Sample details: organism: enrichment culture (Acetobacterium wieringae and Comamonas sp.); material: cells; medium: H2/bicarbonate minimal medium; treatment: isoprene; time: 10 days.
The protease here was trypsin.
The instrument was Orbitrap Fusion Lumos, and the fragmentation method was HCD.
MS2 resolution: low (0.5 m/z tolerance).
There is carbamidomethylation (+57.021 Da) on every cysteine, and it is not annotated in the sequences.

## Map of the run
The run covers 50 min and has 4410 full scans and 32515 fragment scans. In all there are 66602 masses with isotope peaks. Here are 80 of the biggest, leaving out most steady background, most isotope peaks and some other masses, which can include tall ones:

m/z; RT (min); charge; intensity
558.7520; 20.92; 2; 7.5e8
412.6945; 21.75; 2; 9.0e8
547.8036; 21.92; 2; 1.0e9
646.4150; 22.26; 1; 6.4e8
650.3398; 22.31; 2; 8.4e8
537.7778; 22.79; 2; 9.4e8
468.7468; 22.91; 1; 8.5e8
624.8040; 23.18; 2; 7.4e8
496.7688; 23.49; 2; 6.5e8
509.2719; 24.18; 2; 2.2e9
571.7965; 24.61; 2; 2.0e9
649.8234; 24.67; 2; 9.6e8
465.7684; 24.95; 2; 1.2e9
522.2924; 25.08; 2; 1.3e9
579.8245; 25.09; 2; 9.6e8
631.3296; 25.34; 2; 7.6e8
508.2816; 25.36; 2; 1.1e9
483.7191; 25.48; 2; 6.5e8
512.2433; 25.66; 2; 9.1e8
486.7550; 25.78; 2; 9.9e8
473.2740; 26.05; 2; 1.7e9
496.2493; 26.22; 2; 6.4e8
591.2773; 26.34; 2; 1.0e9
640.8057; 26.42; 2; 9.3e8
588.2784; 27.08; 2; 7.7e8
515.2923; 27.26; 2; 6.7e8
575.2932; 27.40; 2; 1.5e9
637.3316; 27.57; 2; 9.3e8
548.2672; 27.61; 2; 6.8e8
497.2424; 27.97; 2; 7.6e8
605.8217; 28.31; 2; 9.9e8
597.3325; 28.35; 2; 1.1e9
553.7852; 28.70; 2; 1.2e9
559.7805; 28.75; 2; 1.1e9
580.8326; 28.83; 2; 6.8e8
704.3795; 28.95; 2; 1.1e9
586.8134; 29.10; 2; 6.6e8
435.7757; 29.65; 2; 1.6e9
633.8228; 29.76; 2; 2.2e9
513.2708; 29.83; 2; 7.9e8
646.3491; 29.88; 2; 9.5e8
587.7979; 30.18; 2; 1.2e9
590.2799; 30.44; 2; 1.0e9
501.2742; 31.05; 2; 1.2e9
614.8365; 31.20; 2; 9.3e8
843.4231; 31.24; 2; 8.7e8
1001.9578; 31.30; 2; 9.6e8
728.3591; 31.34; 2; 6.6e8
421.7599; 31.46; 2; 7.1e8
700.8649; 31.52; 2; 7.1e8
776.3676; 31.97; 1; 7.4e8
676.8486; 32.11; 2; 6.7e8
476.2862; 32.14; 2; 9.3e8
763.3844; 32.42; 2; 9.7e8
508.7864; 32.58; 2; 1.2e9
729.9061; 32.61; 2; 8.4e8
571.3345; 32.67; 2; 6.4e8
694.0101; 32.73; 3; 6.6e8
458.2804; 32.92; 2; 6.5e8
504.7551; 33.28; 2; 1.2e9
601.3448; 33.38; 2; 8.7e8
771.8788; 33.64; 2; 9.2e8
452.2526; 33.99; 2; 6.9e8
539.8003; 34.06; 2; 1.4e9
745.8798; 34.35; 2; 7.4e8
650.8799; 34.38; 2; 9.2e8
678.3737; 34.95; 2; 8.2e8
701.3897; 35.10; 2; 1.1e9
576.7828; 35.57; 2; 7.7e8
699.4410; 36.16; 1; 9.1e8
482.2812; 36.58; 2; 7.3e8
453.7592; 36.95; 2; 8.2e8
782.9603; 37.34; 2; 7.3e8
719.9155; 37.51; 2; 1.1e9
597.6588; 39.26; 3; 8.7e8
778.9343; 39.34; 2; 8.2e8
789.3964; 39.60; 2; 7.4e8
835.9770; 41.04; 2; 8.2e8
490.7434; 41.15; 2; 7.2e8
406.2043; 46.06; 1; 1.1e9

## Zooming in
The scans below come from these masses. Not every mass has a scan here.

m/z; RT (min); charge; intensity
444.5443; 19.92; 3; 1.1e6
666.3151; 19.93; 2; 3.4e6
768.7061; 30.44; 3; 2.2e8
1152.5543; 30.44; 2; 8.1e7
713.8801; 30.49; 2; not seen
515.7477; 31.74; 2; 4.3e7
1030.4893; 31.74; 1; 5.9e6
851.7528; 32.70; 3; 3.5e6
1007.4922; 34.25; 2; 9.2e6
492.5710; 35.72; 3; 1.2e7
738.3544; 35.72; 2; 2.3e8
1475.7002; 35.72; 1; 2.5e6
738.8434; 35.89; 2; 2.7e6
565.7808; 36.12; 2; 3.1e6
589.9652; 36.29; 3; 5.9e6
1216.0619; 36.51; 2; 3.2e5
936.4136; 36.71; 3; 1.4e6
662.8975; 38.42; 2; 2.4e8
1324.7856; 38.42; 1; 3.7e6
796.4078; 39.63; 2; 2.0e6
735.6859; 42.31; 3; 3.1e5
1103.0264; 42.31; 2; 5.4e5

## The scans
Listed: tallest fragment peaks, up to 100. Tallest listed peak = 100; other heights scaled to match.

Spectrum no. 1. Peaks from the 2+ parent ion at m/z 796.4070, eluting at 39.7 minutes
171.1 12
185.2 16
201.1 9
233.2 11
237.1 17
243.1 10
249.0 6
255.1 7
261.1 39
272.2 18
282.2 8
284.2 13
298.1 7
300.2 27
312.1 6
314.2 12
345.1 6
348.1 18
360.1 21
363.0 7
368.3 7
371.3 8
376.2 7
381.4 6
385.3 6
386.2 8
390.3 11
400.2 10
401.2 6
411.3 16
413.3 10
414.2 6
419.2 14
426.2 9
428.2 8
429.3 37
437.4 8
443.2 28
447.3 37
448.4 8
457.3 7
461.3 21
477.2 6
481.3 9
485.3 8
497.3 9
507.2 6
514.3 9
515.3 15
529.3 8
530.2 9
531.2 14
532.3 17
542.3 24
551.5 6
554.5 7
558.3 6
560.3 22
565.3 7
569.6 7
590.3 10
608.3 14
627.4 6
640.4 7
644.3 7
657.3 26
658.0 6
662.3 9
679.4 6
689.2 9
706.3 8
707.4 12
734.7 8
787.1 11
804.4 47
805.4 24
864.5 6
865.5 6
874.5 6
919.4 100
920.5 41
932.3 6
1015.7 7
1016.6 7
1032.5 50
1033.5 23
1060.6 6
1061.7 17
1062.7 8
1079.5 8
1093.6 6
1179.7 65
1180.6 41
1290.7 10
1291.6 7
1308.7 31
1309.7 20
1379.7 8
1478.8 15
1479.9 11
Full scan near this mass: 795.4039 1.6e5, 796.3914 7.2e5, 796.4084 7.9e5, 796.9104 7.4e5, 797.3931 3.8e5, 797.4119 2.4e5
Fragment matches:
y2 272.2
y3 400.2
y4 529.3
y5 657.3
y6 804.4
y7 919.4
y8 1032.5
y9 1179.7
y9^2 590.3
y10 1308.7
y12 1478.8
b2 171.1
b3 284.2
b4 413.3
b5 560.3
y2-17 255.1
y5-17 640.4
b5-18 542.3
a4 385.3
a5 532.3
y6 iso1 805.4
y7 iso1 920.5
y8 iso1 1033.5
y9 iso1 1180.6
y10 iso1 1309.7
y12 iso1 1479.9
Best hit: IGLEFIDFQEQPR
Reliability: 99%
Alternatives: none

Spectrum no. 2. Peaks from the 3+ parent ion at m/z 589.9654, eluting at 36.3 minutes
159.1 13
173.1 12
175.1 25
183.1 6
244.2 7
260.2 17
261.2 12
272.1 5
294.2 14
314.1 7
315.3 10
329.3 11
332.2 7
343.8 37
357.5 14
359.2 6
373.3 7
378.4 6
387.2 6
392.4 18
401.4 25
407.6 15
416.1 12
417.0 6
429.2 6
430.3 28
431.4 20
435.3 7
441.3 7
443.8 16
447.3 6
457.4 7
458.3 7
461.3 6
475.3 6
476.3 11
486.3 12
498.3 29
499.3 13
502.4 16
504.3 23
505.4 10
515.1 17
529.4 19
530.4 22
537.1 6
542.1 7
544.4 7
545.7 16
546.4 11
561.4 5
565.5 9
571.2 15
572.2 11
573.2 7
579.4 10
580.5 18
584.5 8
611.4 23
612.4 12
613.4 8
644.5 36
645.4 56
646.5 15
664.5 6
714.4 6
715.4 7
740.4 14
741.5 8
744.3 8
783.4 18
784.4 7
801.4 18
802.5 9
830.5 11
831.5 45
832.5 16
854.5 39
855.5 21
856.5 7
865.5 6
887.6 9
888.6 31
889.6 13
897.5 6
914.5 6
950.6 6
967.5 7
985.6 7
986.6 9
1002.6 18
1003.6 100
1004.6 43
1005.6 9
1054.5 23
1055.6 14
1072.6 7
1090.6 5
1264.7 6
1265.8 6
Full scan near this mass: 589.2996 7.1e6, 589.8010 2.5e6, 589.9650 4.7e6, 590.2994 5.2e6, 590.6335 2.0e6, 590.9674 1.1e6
Fragment matches:
y2 294.2
y3 441.3
y4 498.3
y5 611.4
y6 740.4
y7 854.5
y8 967.5
y9 1054.5
y10^2 584.5
y11 1264.7
b2 173.1
b5 504.3
b7 714.4
b8 801.4
b8^2 401.4
b9 914.5
b10^2 515.1
b10^3 343.8
b11^2 579.4
b13^2 664.5
y8-17 950.6
y8-18^2 475.3
b5-18 486.3
b8-18 783.4
b8-18^2 392.4
a5 476.3
y4 iso1 499.3
b5 iso1 505.4
y5 iso1 612.4
y6 iso1 741.5
b8-18 iso1 784.4
b8 iso1 802.5
y7 iso1 855.5
y9 iso1 1055.6
y11 iso1 1265.8
Best hit: GDGHHPLSINELGFFK
Reliability: 99%
Alternatives: none

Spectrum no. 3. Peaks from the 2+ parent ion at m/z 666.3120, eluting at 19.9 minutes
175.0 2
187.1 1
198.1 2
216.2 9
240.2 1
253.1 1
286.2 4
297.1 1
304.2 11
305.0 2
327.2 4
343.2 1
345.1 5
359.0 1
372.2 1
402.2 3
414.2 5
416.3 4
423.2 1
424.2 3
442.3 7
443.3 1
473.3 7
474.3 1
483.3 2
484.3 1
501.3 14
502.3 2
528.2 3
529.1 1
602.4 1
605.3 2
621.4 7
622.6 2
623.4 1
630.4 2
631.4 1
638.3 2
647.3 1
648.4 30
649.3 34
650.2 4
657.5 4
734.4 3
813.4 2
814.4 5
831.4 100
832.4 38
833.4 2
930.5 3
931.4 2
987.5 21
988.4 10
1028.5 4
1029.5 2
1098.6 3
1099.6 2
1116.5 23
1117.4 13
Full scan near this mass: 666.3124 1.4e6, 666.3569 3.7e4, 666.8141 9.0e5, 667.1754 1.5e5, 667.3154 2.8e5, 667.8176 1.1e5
Fragment matches:
y1 175.0
y2 304.2
y5 647.3
y6 734.4
y7 831.4
y7^2 416.3
y8 930.5
y9 987.5
y10 1116.5
b2 216.2
b3 345.1
b5 501.3
b10 1028.5
y2-18 286.2
y7-18 813.4
y7-17 814.4
y10-18 1098.6
b3-18 327.2
b5-18 483.3
a5 473.3
b5 iso1 502.3
y7 iso1 832.4
y8 iso1 931.4
y9 iso1 988.4
b10 iso1 1029.5
y10-18 iso1 1099.6
y10 iso1 1117.4
Best hit: SKEGVPSNNDER
Reliability: 99%
Alternatives: none

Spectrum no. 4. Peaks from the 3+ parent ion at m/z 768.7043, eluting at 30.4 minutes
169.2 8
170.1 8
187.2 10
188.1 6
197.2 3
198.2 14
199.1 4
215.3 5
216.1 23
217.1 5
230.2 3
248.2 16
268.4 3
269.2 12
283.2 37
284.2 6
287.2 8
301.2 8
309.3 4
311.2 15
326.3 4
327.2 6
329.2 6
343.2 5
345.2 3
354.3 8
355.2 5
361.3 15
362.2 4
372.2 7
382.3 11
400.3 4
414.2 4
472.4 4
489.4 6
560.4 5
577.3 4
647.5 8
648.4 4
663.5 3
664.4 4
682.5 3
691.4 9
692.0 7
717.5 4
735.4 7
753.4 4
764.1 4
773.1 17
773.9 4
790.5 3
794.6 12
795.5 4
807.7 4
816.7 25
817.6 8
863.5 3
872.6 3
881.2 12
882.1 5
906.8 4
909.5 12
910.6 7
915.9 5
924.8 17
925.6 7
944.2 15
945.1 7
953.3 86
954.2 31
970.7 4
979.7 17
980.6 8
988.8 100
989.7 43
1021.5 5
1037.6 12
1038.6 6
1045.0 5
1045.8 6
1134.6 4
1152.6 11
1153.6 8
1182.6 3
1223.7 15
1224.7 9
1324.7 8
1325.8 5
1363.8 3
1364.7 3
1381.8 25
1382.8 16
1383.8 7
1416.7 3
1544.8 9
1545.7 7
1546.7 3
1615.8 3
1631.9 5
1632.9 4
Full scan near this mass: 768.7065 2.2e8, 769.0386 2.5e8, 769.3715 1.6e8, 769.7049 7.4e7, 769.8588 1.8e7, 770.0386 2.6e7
Fragment matches:
y2 248.2
y3 361.3
y4 489.4
y5 560.4
y6 647.5
y7 794.6
y8 909.5
y9 1037.6
y10 1152.6
y11 1223.7
y12 1324.7
y13 1381.8
y13^2 691.4
y14 1544.8
y14^2 773.1
y15 1631.9
y15^2 816.7
y16^2 881.2
y17^2 924.8
y18^2 953.3
y19^2 988.8
y20^2 1045.0
b3 216.1
b4 329.2
b5 400.3
y2-18 230.2
y3-18 343.2
y13-18 1363.8
y18-18^2 944.2
y19-18^2 979.7
b3-18 198.2
b4-18 311.2
b5-18 382.3
a4 301.2
y3 iso1 362.2
y6 iso1 648.4
y7 iso1 795.5
y8 iso1 910.6
y9 iso1 1038.6
y10 iso1 1153.6
y11 iso1 1224.7
y12 iso1 1325.8
y13 iso1 1382.8
y14 iso1 1545.7
y15 iso1 1632.9
Best hit: GGTIAGSESYGTADKDFSAQLTK
Reliability: 99%
Alternatives: none

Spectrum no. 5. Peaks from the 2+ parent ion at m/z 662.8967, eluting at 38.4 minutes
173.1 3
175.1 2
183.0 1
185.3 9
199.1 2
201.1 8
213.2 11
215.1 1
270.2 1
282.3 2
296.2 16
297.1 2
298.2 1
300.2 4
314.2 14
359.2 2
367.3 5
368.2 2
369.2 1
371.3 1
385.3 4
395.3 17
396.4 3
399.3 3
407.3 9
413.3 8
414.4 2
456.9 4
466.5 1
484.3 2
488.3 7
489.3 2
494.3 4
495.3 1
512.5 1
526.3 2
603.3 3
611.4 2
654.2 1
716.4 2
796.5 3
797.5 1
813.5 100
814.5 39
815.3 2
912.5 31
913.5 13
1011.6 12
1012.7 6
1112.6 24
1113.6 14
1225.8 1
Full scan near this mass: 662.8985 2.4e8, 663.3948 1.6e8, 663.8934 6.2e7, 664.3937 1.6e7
Fragment matches:
y1 175.1
y3 359.2
y4 488.3
y5 603.3
y6 716.4
y7 813.5
y7^2 407.3
y8 912.5
y8^2 456.9
y9 1011.6
y10 1112.6
b2 213.2
b3 314.2
b4 413.3
y7-17 796.5
b3-18 296.2
b4-18 395.3
b5-18 494.3
a2 185.3
a4 385.3
a5 484.3
b4-18 iso1 396.4
b4 iso1 414.4
y4 iso1 489.3
b5-18 iso1 495.3
y7-17 iso1 797.5
y7 iso1 814.5
y8 iso1 913.5
y9 iso1 1012.7
y10 iso1 1113.6
Best hit: VLTVVPLDEALR
Reliability: 99%
Alternatives: none

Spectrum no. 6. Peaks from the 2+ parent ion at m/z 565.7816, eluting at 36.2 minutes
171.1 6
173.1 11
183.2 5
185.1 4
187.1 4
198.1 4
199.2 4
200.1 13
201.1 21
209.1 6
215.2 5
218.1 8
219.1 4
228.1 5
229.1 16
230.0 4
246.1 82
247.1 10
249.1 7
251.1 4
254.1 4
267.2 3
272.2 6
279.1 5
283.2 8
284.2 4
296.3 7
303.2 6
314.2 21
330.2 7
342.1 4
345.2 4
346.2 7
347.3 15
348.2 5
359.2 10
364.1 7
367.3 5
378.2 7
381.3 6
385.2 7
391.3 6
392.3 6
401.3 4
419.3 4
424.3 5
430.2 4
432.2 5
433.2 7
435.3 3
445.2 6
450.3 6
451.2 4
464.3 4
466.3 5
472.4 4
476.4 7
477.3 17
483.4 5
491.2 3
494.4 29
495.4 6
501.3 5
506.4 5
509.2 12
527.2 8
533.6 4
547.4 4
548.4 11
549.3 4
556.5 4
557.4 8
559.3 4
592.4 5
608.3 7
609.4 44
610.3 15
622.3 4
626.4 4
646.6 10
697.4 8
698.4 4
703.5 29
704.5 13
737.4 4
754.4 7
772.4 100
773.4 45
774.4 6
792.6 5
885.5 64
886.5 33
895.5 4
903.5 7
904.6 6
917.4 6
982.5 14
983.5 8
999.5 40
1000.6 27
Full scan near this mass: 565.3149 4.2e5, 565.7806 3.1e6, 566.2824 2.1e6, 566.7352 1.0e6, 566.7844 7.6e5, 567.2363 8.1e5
Fragment matches:
y3 347.3
y4 494.4
y5 609.4
y6 772.4
y7 885.5
y8 999.5
b3 359.2
y4-18 476.4
y4-17 477.3
y6-18 754.4
y8-17 982.5
b2-17 229.1
b3-17 342.1
a2 218.1
b2 or y2 246.1
y4 iso1 495.4
y5 iso1 610.3
y6 iso1 773.4
y7 iso1 886.5
y8-17 iso1 983.5
y8 iso1 1000.6
Best hit: MNIYDFTVK
Reliability: 99%
Alternatives: none

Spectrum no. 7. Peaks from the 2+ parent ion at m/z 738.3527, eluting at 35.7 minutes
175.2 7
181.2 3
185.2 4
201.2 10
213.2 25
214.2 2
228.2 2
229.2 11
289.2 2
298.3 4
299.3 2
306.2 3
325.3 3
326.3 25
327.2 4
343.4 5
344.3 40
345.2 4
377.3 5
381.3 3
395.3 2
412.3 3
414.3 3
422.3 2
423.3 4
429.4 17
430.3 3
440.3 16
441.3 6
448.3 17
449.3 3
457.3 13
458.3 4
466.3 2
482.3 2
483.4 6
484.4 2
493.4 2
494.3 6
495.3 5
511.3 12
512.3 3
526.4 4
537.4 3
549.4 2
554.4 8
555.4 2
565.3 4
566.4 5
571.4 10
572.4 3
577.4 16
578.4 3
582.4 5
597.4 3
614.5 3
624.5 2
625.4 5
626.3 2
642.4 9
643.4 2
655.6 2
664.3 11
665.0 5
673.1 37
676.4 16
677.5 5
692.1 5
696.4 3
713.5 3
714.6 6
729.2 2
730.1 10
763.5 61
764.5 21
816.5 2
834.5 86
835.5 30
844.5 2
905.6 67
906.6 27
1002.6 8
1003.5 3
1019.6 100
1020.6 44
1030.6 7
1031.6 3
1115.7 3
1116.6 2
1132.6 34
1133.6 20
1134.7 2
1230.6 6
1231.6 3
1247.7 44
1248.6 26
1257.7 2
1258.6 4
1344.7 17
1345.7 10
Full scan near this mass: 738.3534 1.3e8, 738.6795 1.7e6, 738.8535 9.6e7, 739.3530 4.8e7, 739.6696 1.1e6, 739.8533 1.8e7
Fragment matches:
y1 175.2
y2 306.2
y3 377.3
y4 448.3
y5 577.4
y6 676.4
y7 763.5
y8 834.5
y9 905.6
y10 1019.6
y11 1132.6
y12 1247.7
y13 1344.7
y13^2 673.1
b2 229.2
b3 344.3
b4 457.3
b5 571.4
b6 642.4
b7 713.5
y2-17 289.2
y8-18 816.5
y10-17 1002.6
y11-17 1115.7
y12-17 1230.6
b3-18 326.3
b4-17 440.3
b5-17 554.4
b6-18 624.5
b6-17 625.4
b7-17 696.4
a2 201.2
a4 429.4
a6 614.5
b4-17 iso1 441.3
y4 iso1 449.3
b4 iso1 458.3
b5-17 iso1 555.4
b5 iso1 572.4
y5 iso1 578.4
b6-17 iso1 626.3
b6 iso1 643.4
y6 iso1 677.5
y7 iso1 764.5
y8 iso1 835.5
y9 iso1 906.6
y10-17 iso1 1003.5
y10 iso1 1020.6
y11-17 iso1 1116.6
y11 iso1 1133.6
y12-17 iso1 1231.6
y12 iso1 1248.6
y13 iso1 1345.7
Best hit: MPDLNAASVEAAMR
Reliability: 99%
Alternatives: none

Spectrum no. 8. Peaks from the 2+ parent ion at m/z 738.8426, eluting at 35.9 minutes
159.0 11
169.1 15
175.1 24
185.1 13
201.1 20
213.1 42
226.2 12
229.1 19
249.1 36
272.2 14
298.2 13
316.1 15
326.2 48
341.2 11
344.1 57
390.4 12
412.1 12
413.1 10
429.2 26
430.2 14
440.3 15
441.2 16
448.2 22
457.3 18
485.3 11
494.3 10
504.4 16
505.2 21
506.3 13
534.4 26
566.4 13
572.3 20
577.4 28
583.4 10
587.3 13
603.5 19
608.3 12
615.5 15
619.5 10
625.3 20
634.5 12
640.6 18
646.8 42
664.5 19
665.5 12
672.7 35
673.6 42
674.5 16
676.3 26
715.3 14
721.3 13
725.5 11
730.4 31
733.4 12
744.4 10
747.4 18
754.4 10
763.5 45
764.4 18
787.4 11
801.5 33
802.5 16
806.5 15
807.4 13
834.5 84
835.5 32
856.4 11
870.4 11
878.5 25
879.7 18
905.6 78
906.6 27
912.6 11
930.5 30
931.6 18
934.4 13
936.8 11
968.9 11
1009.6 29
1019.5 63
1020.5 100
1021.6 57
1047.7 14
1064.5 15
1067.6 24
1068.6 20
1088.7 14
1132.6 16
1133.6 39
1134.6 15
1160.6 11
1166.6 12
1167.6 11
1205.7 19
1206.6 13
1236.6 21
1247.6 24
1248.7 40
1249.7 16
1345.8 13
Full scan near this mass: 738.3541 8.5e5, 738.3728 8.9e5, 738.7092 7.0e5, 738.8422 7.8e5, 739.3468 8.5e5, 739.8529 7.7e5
Against scan 7, this peptide measures about 0.98 Da heavier. Shared peaks include that scan's y1, y4, y5, y6, y7, y8, y9 and y13^2.
Fragment matches:
y1 175.1
y4 448.2
y5 577.4
y6 676.3
y7 763.5
y8 834.5
y9 905.6
y10 1020.5
y11 1133.6
y12 1248.7
y13 1345.8
y13^2 673.6
b2 229.1
b3 344.1
b4 457.3
b5 572.3
b8 801.5
b3-18 326.2
a2 201.1
a3 316.1
a4 429.2
y7 iso1 764.4
b8 iso1 802.5
y8 iso1 835.5
y9 iso1 906.6
y10 iso1 1021.6
y11 iso1 1134.6
y12 iso1 1249.7
Best hit: MPDLN[Deamidated]AASVEAAMR
Reliability: 98%
Alternatives: none

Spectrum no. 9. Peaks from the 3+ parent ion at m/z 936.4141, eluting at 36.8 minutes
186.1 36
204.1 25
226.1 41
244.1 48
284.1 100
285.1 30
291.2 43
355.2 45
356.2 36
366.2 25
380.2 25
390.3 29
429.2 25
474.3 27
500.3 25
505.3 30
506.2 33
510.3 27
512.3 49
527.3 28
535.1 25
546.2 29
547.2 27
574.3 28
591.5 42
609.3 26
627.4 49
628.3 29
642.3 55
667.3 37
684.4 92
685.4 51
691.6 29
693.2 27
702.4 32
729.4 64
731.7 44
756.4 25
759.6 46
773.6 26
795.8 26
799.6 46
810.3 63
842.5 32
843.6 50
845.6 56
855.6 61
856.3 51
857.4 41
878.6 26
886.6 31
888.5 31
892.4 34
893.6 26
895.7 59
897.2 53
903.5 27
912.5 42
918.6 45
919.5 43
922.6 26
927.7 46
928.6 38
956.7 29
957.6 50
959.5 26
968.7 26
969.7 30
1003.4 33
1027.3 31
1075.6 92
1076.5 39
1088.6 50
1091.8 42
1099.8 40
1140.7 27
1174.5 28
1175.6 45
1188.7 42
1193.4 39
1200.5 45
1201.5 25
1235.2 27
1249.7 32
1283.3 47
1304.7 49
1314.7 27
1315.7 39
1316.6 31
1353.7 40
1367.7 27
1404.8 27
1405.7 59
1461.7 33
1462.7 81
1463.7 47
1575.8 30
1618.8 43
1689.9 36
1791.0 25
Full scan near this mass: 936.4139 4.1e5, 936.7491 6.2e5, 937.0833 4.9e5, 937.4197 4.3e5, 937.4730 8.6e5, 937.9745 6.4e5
Fragment matches:
y2 204.1
y3 291.2
y4 390.3
y5 505.3
y6 642.3
y7 729.4
y8 842.5
y9 957.6
y11 1200.5
y12 1315.7
y13 1462.7
y13^2 731.7
y15 1618.8
y15^2 810.3
y16 1689.9
y16^2 845.6
y17 1791.0
y18^2 969.7
y19^2 1027.3
y20^2 1091.8
y24^3 855.6
b2 244.1
b5 527.3
b2-18 226.1
b4-18 380.2
b5-17 510.3
b6-17 609.3
y11 iso1 1201.5
y12 iso1 1316.6
y13 iso1 1463.7
Best hit: ENPGEVEDFTAGVFDNEN[Deamidated]LSHDVSGK
Reliability: 55%
Alternatives: ENPGEVEDFTAGVFDN[Deamidated]ENLSHDVSGK, 40%

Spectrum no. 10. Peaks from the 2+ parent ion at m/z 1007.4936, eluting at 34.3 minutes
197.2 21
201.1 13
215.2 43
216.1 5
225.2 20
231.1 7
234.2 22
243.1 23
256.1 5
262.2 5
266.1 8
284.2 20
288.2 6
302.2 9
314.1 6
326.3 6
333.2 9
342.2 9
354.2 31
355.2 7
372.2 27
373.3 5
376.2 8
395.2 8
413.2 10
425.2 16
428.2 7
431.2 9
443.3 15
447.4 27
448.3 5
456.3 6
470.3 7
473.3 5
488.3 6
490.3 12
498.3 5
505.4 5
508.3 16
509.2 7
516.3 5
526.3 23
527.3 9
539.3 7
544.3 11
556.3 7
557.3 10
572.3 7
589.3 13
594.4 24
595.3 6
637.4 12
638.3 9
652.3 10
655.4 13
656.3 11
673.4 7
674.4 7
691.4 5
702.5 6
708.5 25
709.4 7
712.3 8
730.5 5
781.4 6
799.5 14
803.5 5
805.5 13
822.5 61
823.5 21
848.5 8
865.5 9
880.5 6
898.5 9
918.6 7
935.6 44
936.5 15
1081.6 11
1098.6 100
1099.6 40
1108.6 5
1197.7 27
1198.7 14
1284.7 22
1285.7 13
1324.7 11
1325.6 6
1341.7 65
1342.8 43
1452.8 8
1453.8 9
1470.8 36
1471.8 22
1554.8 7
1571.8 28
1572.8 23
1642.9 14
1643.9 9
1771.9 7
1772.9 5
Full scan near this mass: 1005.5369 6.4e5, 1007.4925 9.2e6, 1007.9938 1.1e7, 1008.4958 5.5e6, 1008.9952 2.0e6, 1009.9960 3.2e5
Fragment matches:
y2 234.2
y3 333.2
y4 447.4
y5 594.4
y6 708.5
y7 822.5
y8 935.6
y9 1098.6
y10 1197.7
y11 1284.7
y12 1341.7
y13 1470.8
y14 1571.8
y15 1642.9
y16 1771.9
b2 243.1
b3 372.2
b4 443.3
b5 544.3
b6 673.4
b7 730.5
y6-17 691.4
y7-17 805.5
y8-17 918.6
y9-17 1081.6
y12-17 1324.7
y13-18 1452.8
y13-17 1453.8
y14-17 1554.8
b2-18 225.2
b3-18 354.2
b4-18 425.2
b5-18 526.3
b6-18 655.4
b7-18 712.3
b8-18 799.5
b9-18 898.5
a2 215.2
a5 516.3
a7 702.5
b3 iso1 373.3
y4 iso1 448.3
b5-18 iso1 527.3
y5 iso1 595.3
y6 iso1 709.4
y7 iso1 823.5
y8 iso1 936.5
y9 iso1 1099.6
y10 iso1 1198.7
y11 iso1 1285.7
y12-17 iso1 1325.6
y12 iso1 1342.8
y13 iso1 1471.8
y14 iso1 1572.8
y15 iso1 1643.9
y16 iso1 1772.9
Best hit: EIEATEGSVYINNFNVSK
Reliability: 99%
Alternatives: none

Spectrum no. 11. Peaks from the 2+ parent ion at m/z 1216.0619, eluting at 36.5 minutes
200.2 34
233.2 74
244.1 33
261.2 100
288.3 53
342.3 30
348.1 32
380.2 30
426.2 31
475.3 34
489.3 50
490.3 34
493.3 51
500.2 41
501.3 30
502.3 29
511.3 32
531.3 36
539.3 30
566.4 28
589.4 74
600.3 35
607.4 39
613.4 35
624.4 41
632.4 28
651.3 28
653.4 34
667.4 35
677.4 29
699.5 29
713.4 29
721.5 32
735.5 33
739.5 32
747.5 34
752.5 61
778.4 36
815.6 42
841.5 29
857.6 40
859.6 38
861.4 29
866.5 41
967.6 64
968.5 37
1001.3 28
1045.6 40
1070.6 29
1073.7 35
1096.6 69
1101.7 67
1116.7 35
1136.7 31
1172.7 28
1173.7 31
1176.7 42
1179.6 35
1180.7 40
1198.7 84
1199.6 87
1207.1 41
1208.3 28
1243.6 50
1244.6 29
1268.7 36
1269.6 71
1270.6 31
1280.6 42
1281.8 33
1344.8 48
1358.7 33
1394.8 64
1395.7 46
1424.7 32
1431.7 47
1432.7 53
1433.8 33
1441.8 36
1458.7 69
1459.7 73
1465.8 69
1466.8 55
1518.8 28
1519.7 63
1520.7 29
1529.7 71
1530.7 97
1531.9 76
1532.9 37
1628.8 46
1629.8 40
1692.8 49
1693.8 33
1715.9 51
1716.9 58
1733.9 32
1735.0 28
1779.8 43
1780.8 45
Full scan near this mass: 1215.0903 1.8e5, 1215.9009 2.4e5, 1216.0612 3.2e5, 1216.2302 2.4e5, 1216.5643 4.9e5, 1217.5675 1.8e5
Fragment matches:
y4 475.3
y5 589.4
y6 752.5
y7 866.5
y8 967.6
y9 1096.6
y10 1243.6
y11 1344.8
y12 1458.7
y13 1529.7
y14 1692.8
y15 1779.8
b2 261.2
b4 489.3
b6 739.5
b9-17 1070.6
a2 233.2
precursor-18^2 1207.1
y8 iso1 968.5
y10 iso1 1244.6
y12 iso1 1459.7
y14 iso1 1693.8
y15 iso1 1780.8
Best hit: FLLDYSYANTM[Oxidation]ETNYNNTLK
Reliability: 99%
Alternatives: none

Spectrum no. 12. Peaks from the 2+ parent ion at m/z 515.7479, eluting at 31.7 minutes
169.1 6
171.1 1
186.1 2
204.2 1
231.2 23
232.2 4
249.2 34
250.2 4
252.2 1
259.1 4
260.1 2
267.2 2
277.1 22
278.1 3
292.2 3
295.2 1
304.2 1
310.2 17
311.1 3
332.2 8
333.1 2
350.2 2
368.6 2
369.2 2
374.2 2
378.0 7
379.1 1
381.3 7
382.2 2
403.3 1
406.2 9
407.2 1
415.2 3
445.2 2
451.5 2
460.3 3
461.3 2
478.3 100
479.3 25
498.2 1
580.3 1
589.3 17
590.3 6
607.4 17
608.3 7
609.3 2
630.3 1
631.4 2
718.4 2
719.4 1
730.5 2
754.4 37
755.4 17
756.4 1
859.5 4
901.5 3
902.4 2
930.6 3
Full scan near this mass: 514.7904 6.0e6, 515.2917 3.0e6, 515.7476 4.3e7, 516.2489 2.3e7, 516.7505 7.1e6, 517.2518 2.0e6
Fragment matches:
y2 310.2
y3 381.3
y4 478.3
y5 607.4
y6 754.4
y7 901.5
b2 277.1
y2-18 292.2
y4-18 460.3
y5-18 589.3
b2-18 259.1
b3-18 406.2
a2 249.2
y3 iso1 382.2
b3-18 iso1 407.2
y4 iso1 479.3
y5 iso1 608.3
y6 iso1 755.4
y7 iso1 902.4
Best hit: EFFEPAYK
Reliability: 98%
Alternatives: none

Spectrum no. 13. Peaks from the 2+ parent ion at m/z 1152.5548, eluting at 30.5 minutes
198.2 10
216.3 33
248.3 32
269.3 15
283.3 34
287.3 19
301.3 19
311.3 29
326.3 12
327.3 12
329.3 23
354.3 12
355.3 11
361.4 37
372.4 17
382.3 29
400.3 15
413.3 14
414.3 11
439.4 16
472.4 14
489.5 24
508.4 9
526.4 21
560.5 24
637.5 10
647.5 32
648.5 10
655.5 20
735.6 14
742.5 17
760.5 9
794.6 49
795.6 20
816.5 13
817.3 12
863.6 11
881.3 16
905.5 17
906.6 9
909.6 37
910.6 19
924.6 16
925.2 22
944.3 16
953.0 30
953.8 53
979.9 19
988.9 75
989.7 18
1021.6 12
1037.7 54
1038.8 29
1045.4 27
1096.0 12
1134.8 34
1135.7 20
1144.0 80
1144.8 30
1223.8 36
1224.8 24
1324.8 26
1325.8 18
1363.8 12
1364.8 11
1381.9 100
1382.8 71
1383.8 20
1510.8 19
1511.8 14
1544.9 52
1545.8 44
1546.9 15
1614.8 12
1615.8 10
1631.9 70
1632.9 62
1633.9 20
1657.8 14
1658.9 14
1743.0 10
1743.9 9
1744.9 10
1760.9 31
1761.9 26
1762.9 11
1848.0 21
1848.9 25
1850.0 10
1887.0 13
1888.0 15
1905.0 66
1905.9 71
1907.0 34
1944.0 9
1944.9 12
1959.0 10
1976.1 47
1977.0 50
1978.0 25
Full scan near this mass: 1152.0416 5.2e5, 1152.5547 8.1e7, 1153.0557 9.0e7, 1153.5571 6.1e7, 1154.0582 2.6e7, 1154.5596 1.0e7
Same neutral mass as scan 4, in a different charge state and at about the same time. The peaks in common include scan 4's y14, y15, y15^2, y16^2, y17^2, y18^2, y19^2 and y20^2.
Fragment matches:
y2 248.3
y3 361.4
y4 489.5
y5 560.5
y6 647.5
y7 794.6
y8 909.6
y9 1037.7
y11 1223.8
y12 1324.8
y13 1381.9
y14 1544.9
y15 1631.9
y15^2 816.5
y16 1760.9
y16^2 881.3
y17 1848.0
y17^2 924.6
y18 1905.0
y18^2 953.0
y19 1976.1
y19^2 988.9
y20^2 1045.4
b3 216.3
b4 329.3
b5 400.3
b9 760.5
b16 1510.8
b17 1657.8
b20 1944.0
y4-17 472.4
y13-18 1363.8
y16-18 1743.0
y18-18 1887.0
y19-17 1959.0
b3-18 198.2
b4-18 311.3
b5-18 382.3
b6-18 439.4
b7-18 526.4
b8-18 655.5
b9-18 742.5
b10-18 905.5
a4 301.3
a5 372.4
precursor-18^2 1144.0
y6 iso1 648.5
y7 iso1 795.6
b10-18 iso1 906.6
y8 iso1 910.6
y9 iso1 1038.8
y11 iso1 1224.8
y12 iso1 1325.8
y13 iso1 1382.8
b16 iso1 1511.8
y14 iso1 1545.8
y15 iso1 1632.9
b17 iso1 1658.9
y16 iso1 1761.9
y17 iso1 1848.9
y18 iso1 1905.9
b20 iso1 1944.9
y19 iso1 1977.0
Best hit: GGTIAGSESYGTADKDFSAQLTK
Reliability: 99%
Alternatives: none

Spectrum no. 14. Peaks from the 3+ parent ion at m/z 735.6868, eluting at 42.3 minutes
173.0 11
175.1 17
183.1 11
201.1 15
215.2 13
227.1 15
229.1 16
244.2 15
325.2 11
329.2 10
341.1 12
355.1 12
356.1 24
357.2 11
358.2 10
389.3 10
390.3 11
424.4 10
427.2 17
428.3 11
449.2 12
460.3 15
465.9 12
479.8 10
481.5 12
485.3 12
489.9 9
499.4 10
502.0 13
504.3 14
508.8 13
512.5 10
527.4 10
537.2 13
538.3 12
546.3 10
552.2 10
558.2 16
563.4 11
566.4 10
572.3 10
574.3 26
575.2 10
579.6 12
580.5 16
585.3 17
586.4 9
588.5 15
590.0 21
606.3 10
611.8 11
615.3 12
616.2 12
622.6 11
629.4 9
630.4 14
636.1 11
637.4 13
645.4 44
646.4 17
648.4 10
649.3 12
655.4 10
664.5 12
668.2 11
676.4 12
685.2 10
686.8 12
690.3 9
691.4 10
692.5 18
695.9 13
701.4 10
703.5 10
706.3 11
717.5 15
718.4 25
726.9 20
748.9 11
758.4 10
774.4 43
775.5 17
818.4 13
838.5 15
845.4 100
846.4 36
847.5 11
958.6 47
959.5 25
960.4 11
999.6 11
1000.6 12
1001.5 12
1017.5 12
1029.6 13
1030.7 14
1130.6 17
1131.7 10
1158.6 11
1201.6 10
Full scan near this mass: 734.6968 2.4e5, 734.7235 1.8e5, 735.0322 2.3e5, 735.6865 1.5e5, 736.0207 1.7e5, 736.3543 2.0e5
Fragment matches:
y1 175.1
y3 389.3
y4 460.3
y5 574.3
y6 645.4
y7 774.4
y8 845.4
y9 958.6
y10 1029.6
y11 1130.6
y12 1201.6
b2 229.1
b7 818.4
y5 iso1 575.2
y6 iso1 646.4
y7 iso1 775.5
y8 iso1 846.4
y9 iso1 959.5
y11 iso1 1131.7
Best hit: LDYPEEAWATAIAEANAVDR
Reliability: 99%
Alternatives: none

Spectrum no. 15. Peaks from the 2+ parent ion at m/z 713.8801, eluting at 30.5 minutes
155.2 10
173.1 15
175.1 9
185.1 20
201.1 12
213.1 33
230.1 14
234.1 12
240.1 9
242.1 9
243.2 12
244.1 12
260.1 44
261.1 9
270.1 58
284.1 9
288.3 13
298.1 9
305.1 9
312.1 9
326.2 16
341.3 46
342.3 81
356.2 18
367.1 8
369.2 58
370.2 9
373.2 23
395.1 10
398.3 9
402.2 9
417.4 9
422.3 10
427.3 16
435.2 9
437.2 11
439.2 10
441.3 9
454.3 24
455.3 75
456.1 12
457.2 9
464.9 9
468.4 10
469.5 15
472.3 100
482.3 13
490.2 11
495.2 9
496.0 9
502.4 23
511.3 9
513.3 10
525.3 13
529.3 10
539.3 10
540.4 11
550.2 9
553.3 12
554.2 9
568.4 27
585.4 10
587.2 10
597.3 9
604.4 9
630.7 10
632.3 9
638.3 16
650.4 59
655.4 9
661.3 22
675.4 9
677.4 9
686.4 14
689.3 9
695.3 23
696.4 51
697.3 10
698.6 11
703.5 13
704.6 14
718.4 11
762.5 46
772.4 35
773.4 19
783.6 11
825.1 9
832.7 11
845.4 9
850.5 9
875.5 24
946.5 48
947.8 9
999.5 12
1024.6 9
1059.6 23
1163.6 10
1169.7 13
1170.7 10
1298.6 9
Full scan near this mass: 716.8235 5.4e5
Fragment matches: none
Best hit: no confident match

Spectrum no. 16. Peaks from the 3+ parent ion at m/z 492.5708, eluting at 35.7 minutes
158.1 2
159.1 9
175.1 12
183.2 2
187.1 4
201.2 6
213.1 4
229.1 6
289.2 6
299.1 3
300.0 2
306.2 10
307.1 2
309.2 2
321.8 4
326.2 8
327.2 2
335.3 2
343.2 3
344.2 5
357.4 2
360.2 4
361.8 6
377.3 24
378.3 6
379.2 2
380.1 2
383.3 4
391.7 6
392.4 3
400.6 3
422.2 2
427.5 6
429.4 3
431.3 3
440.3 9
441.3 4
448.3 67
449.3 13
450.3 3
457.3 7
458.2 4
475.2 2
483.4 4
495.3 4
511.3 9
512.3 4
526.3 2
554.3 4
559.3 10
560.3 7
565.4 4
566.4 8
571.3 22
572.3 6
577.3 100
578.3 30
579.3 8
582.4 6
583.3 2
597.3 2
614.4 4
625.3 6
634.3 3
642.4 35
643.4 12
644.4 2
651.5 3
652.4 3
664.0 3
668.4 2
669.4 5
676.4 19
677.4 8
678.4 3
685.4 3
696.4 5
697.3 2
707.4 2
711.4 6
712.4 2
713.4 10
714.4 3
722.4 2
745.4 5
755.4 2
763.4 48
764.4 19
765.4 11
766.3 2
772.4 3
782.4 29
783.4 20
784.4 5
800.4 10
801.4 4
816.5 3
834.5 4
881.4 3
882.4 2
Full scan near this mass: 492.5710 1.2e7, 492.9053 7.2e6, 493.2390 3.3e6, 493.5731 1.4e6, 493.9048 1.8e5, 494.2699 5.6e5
The same neutral mass as scan 7, in a different charge state and at about the same time. The peaks in common include that scan's y1, y2, y3, y4, y5, y6, y7 and y8.
Fragment matches:
y1 175.1
y2 306.2
y3 377.3
y4 448.3
y5 577.3
y6 676.4
y7 763.4
y8 834.5
b2 229.1
b3 344.2
b4 457.3
b5 571.3
b6 642.4
b7 713.4
b8 800.4
y5-18 559.3
b8-18 782.4
a2 201.2
y3 iso1 378.3
y4 iso1 449.3
b5 iso1 572.3
y5 iso1 578.3
b6 iso1 643.4
y6 iso1 677.4
b7 iso1 714.4
y7 iso1 764.4
b8 iso1 801.4
Best hit: MPDLNAASVEAAMR
Reliability: 99%
Alternatives: none

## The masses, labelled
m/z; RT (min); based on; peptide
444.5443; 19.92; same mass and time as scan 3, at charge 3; SKEGVPSNNDER
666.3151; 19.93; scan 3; SKEGVPSNNDER
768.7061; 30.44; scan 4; GGTIAGSESYGTADKDFSAQLTK
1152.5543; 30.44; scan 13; GGTIAGSESYGTADKDFSAQLTK
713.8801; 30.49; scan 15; unknown
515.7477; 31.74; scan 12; EFFEPAYK
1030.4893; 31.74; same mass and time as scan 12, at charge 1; EFFEPAYK
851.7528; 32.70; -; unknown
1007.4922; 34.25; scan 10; EIEATEGSVYINNFNVSK
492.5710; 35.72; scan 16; MPDLNAASVEAAMR
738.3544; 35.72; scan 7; MPDLNAASVEAAMR
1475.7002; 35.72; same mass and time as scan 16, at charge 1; MPDLNAASVEAAMR
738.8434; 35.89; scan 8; MPDLN[Deamidated]AASVEAAMR
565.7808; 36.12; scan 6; MNIYDFTVK
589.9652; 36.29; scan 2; GDGHHPLSINELGFFK
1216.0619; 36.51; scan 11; FLLDYSYANTM[Oxidation]ETNYNNTLK
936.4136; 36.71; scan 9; ENPGEVEDFTAGVFDNEN[Deamidated]LSHDVSGK (site uncertain)
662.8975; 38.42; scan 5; VLTVVPLDEALR
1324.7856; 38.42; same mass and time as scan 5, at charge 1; VLTVVPLDEALR
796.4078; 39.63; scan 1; IGLEFIDFQEQPR
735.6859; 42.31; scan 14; LDYPEEAWATAIAEANAVDR
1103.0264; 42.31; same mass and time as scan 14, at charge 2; LDYPEEAWATAIAEANAVDR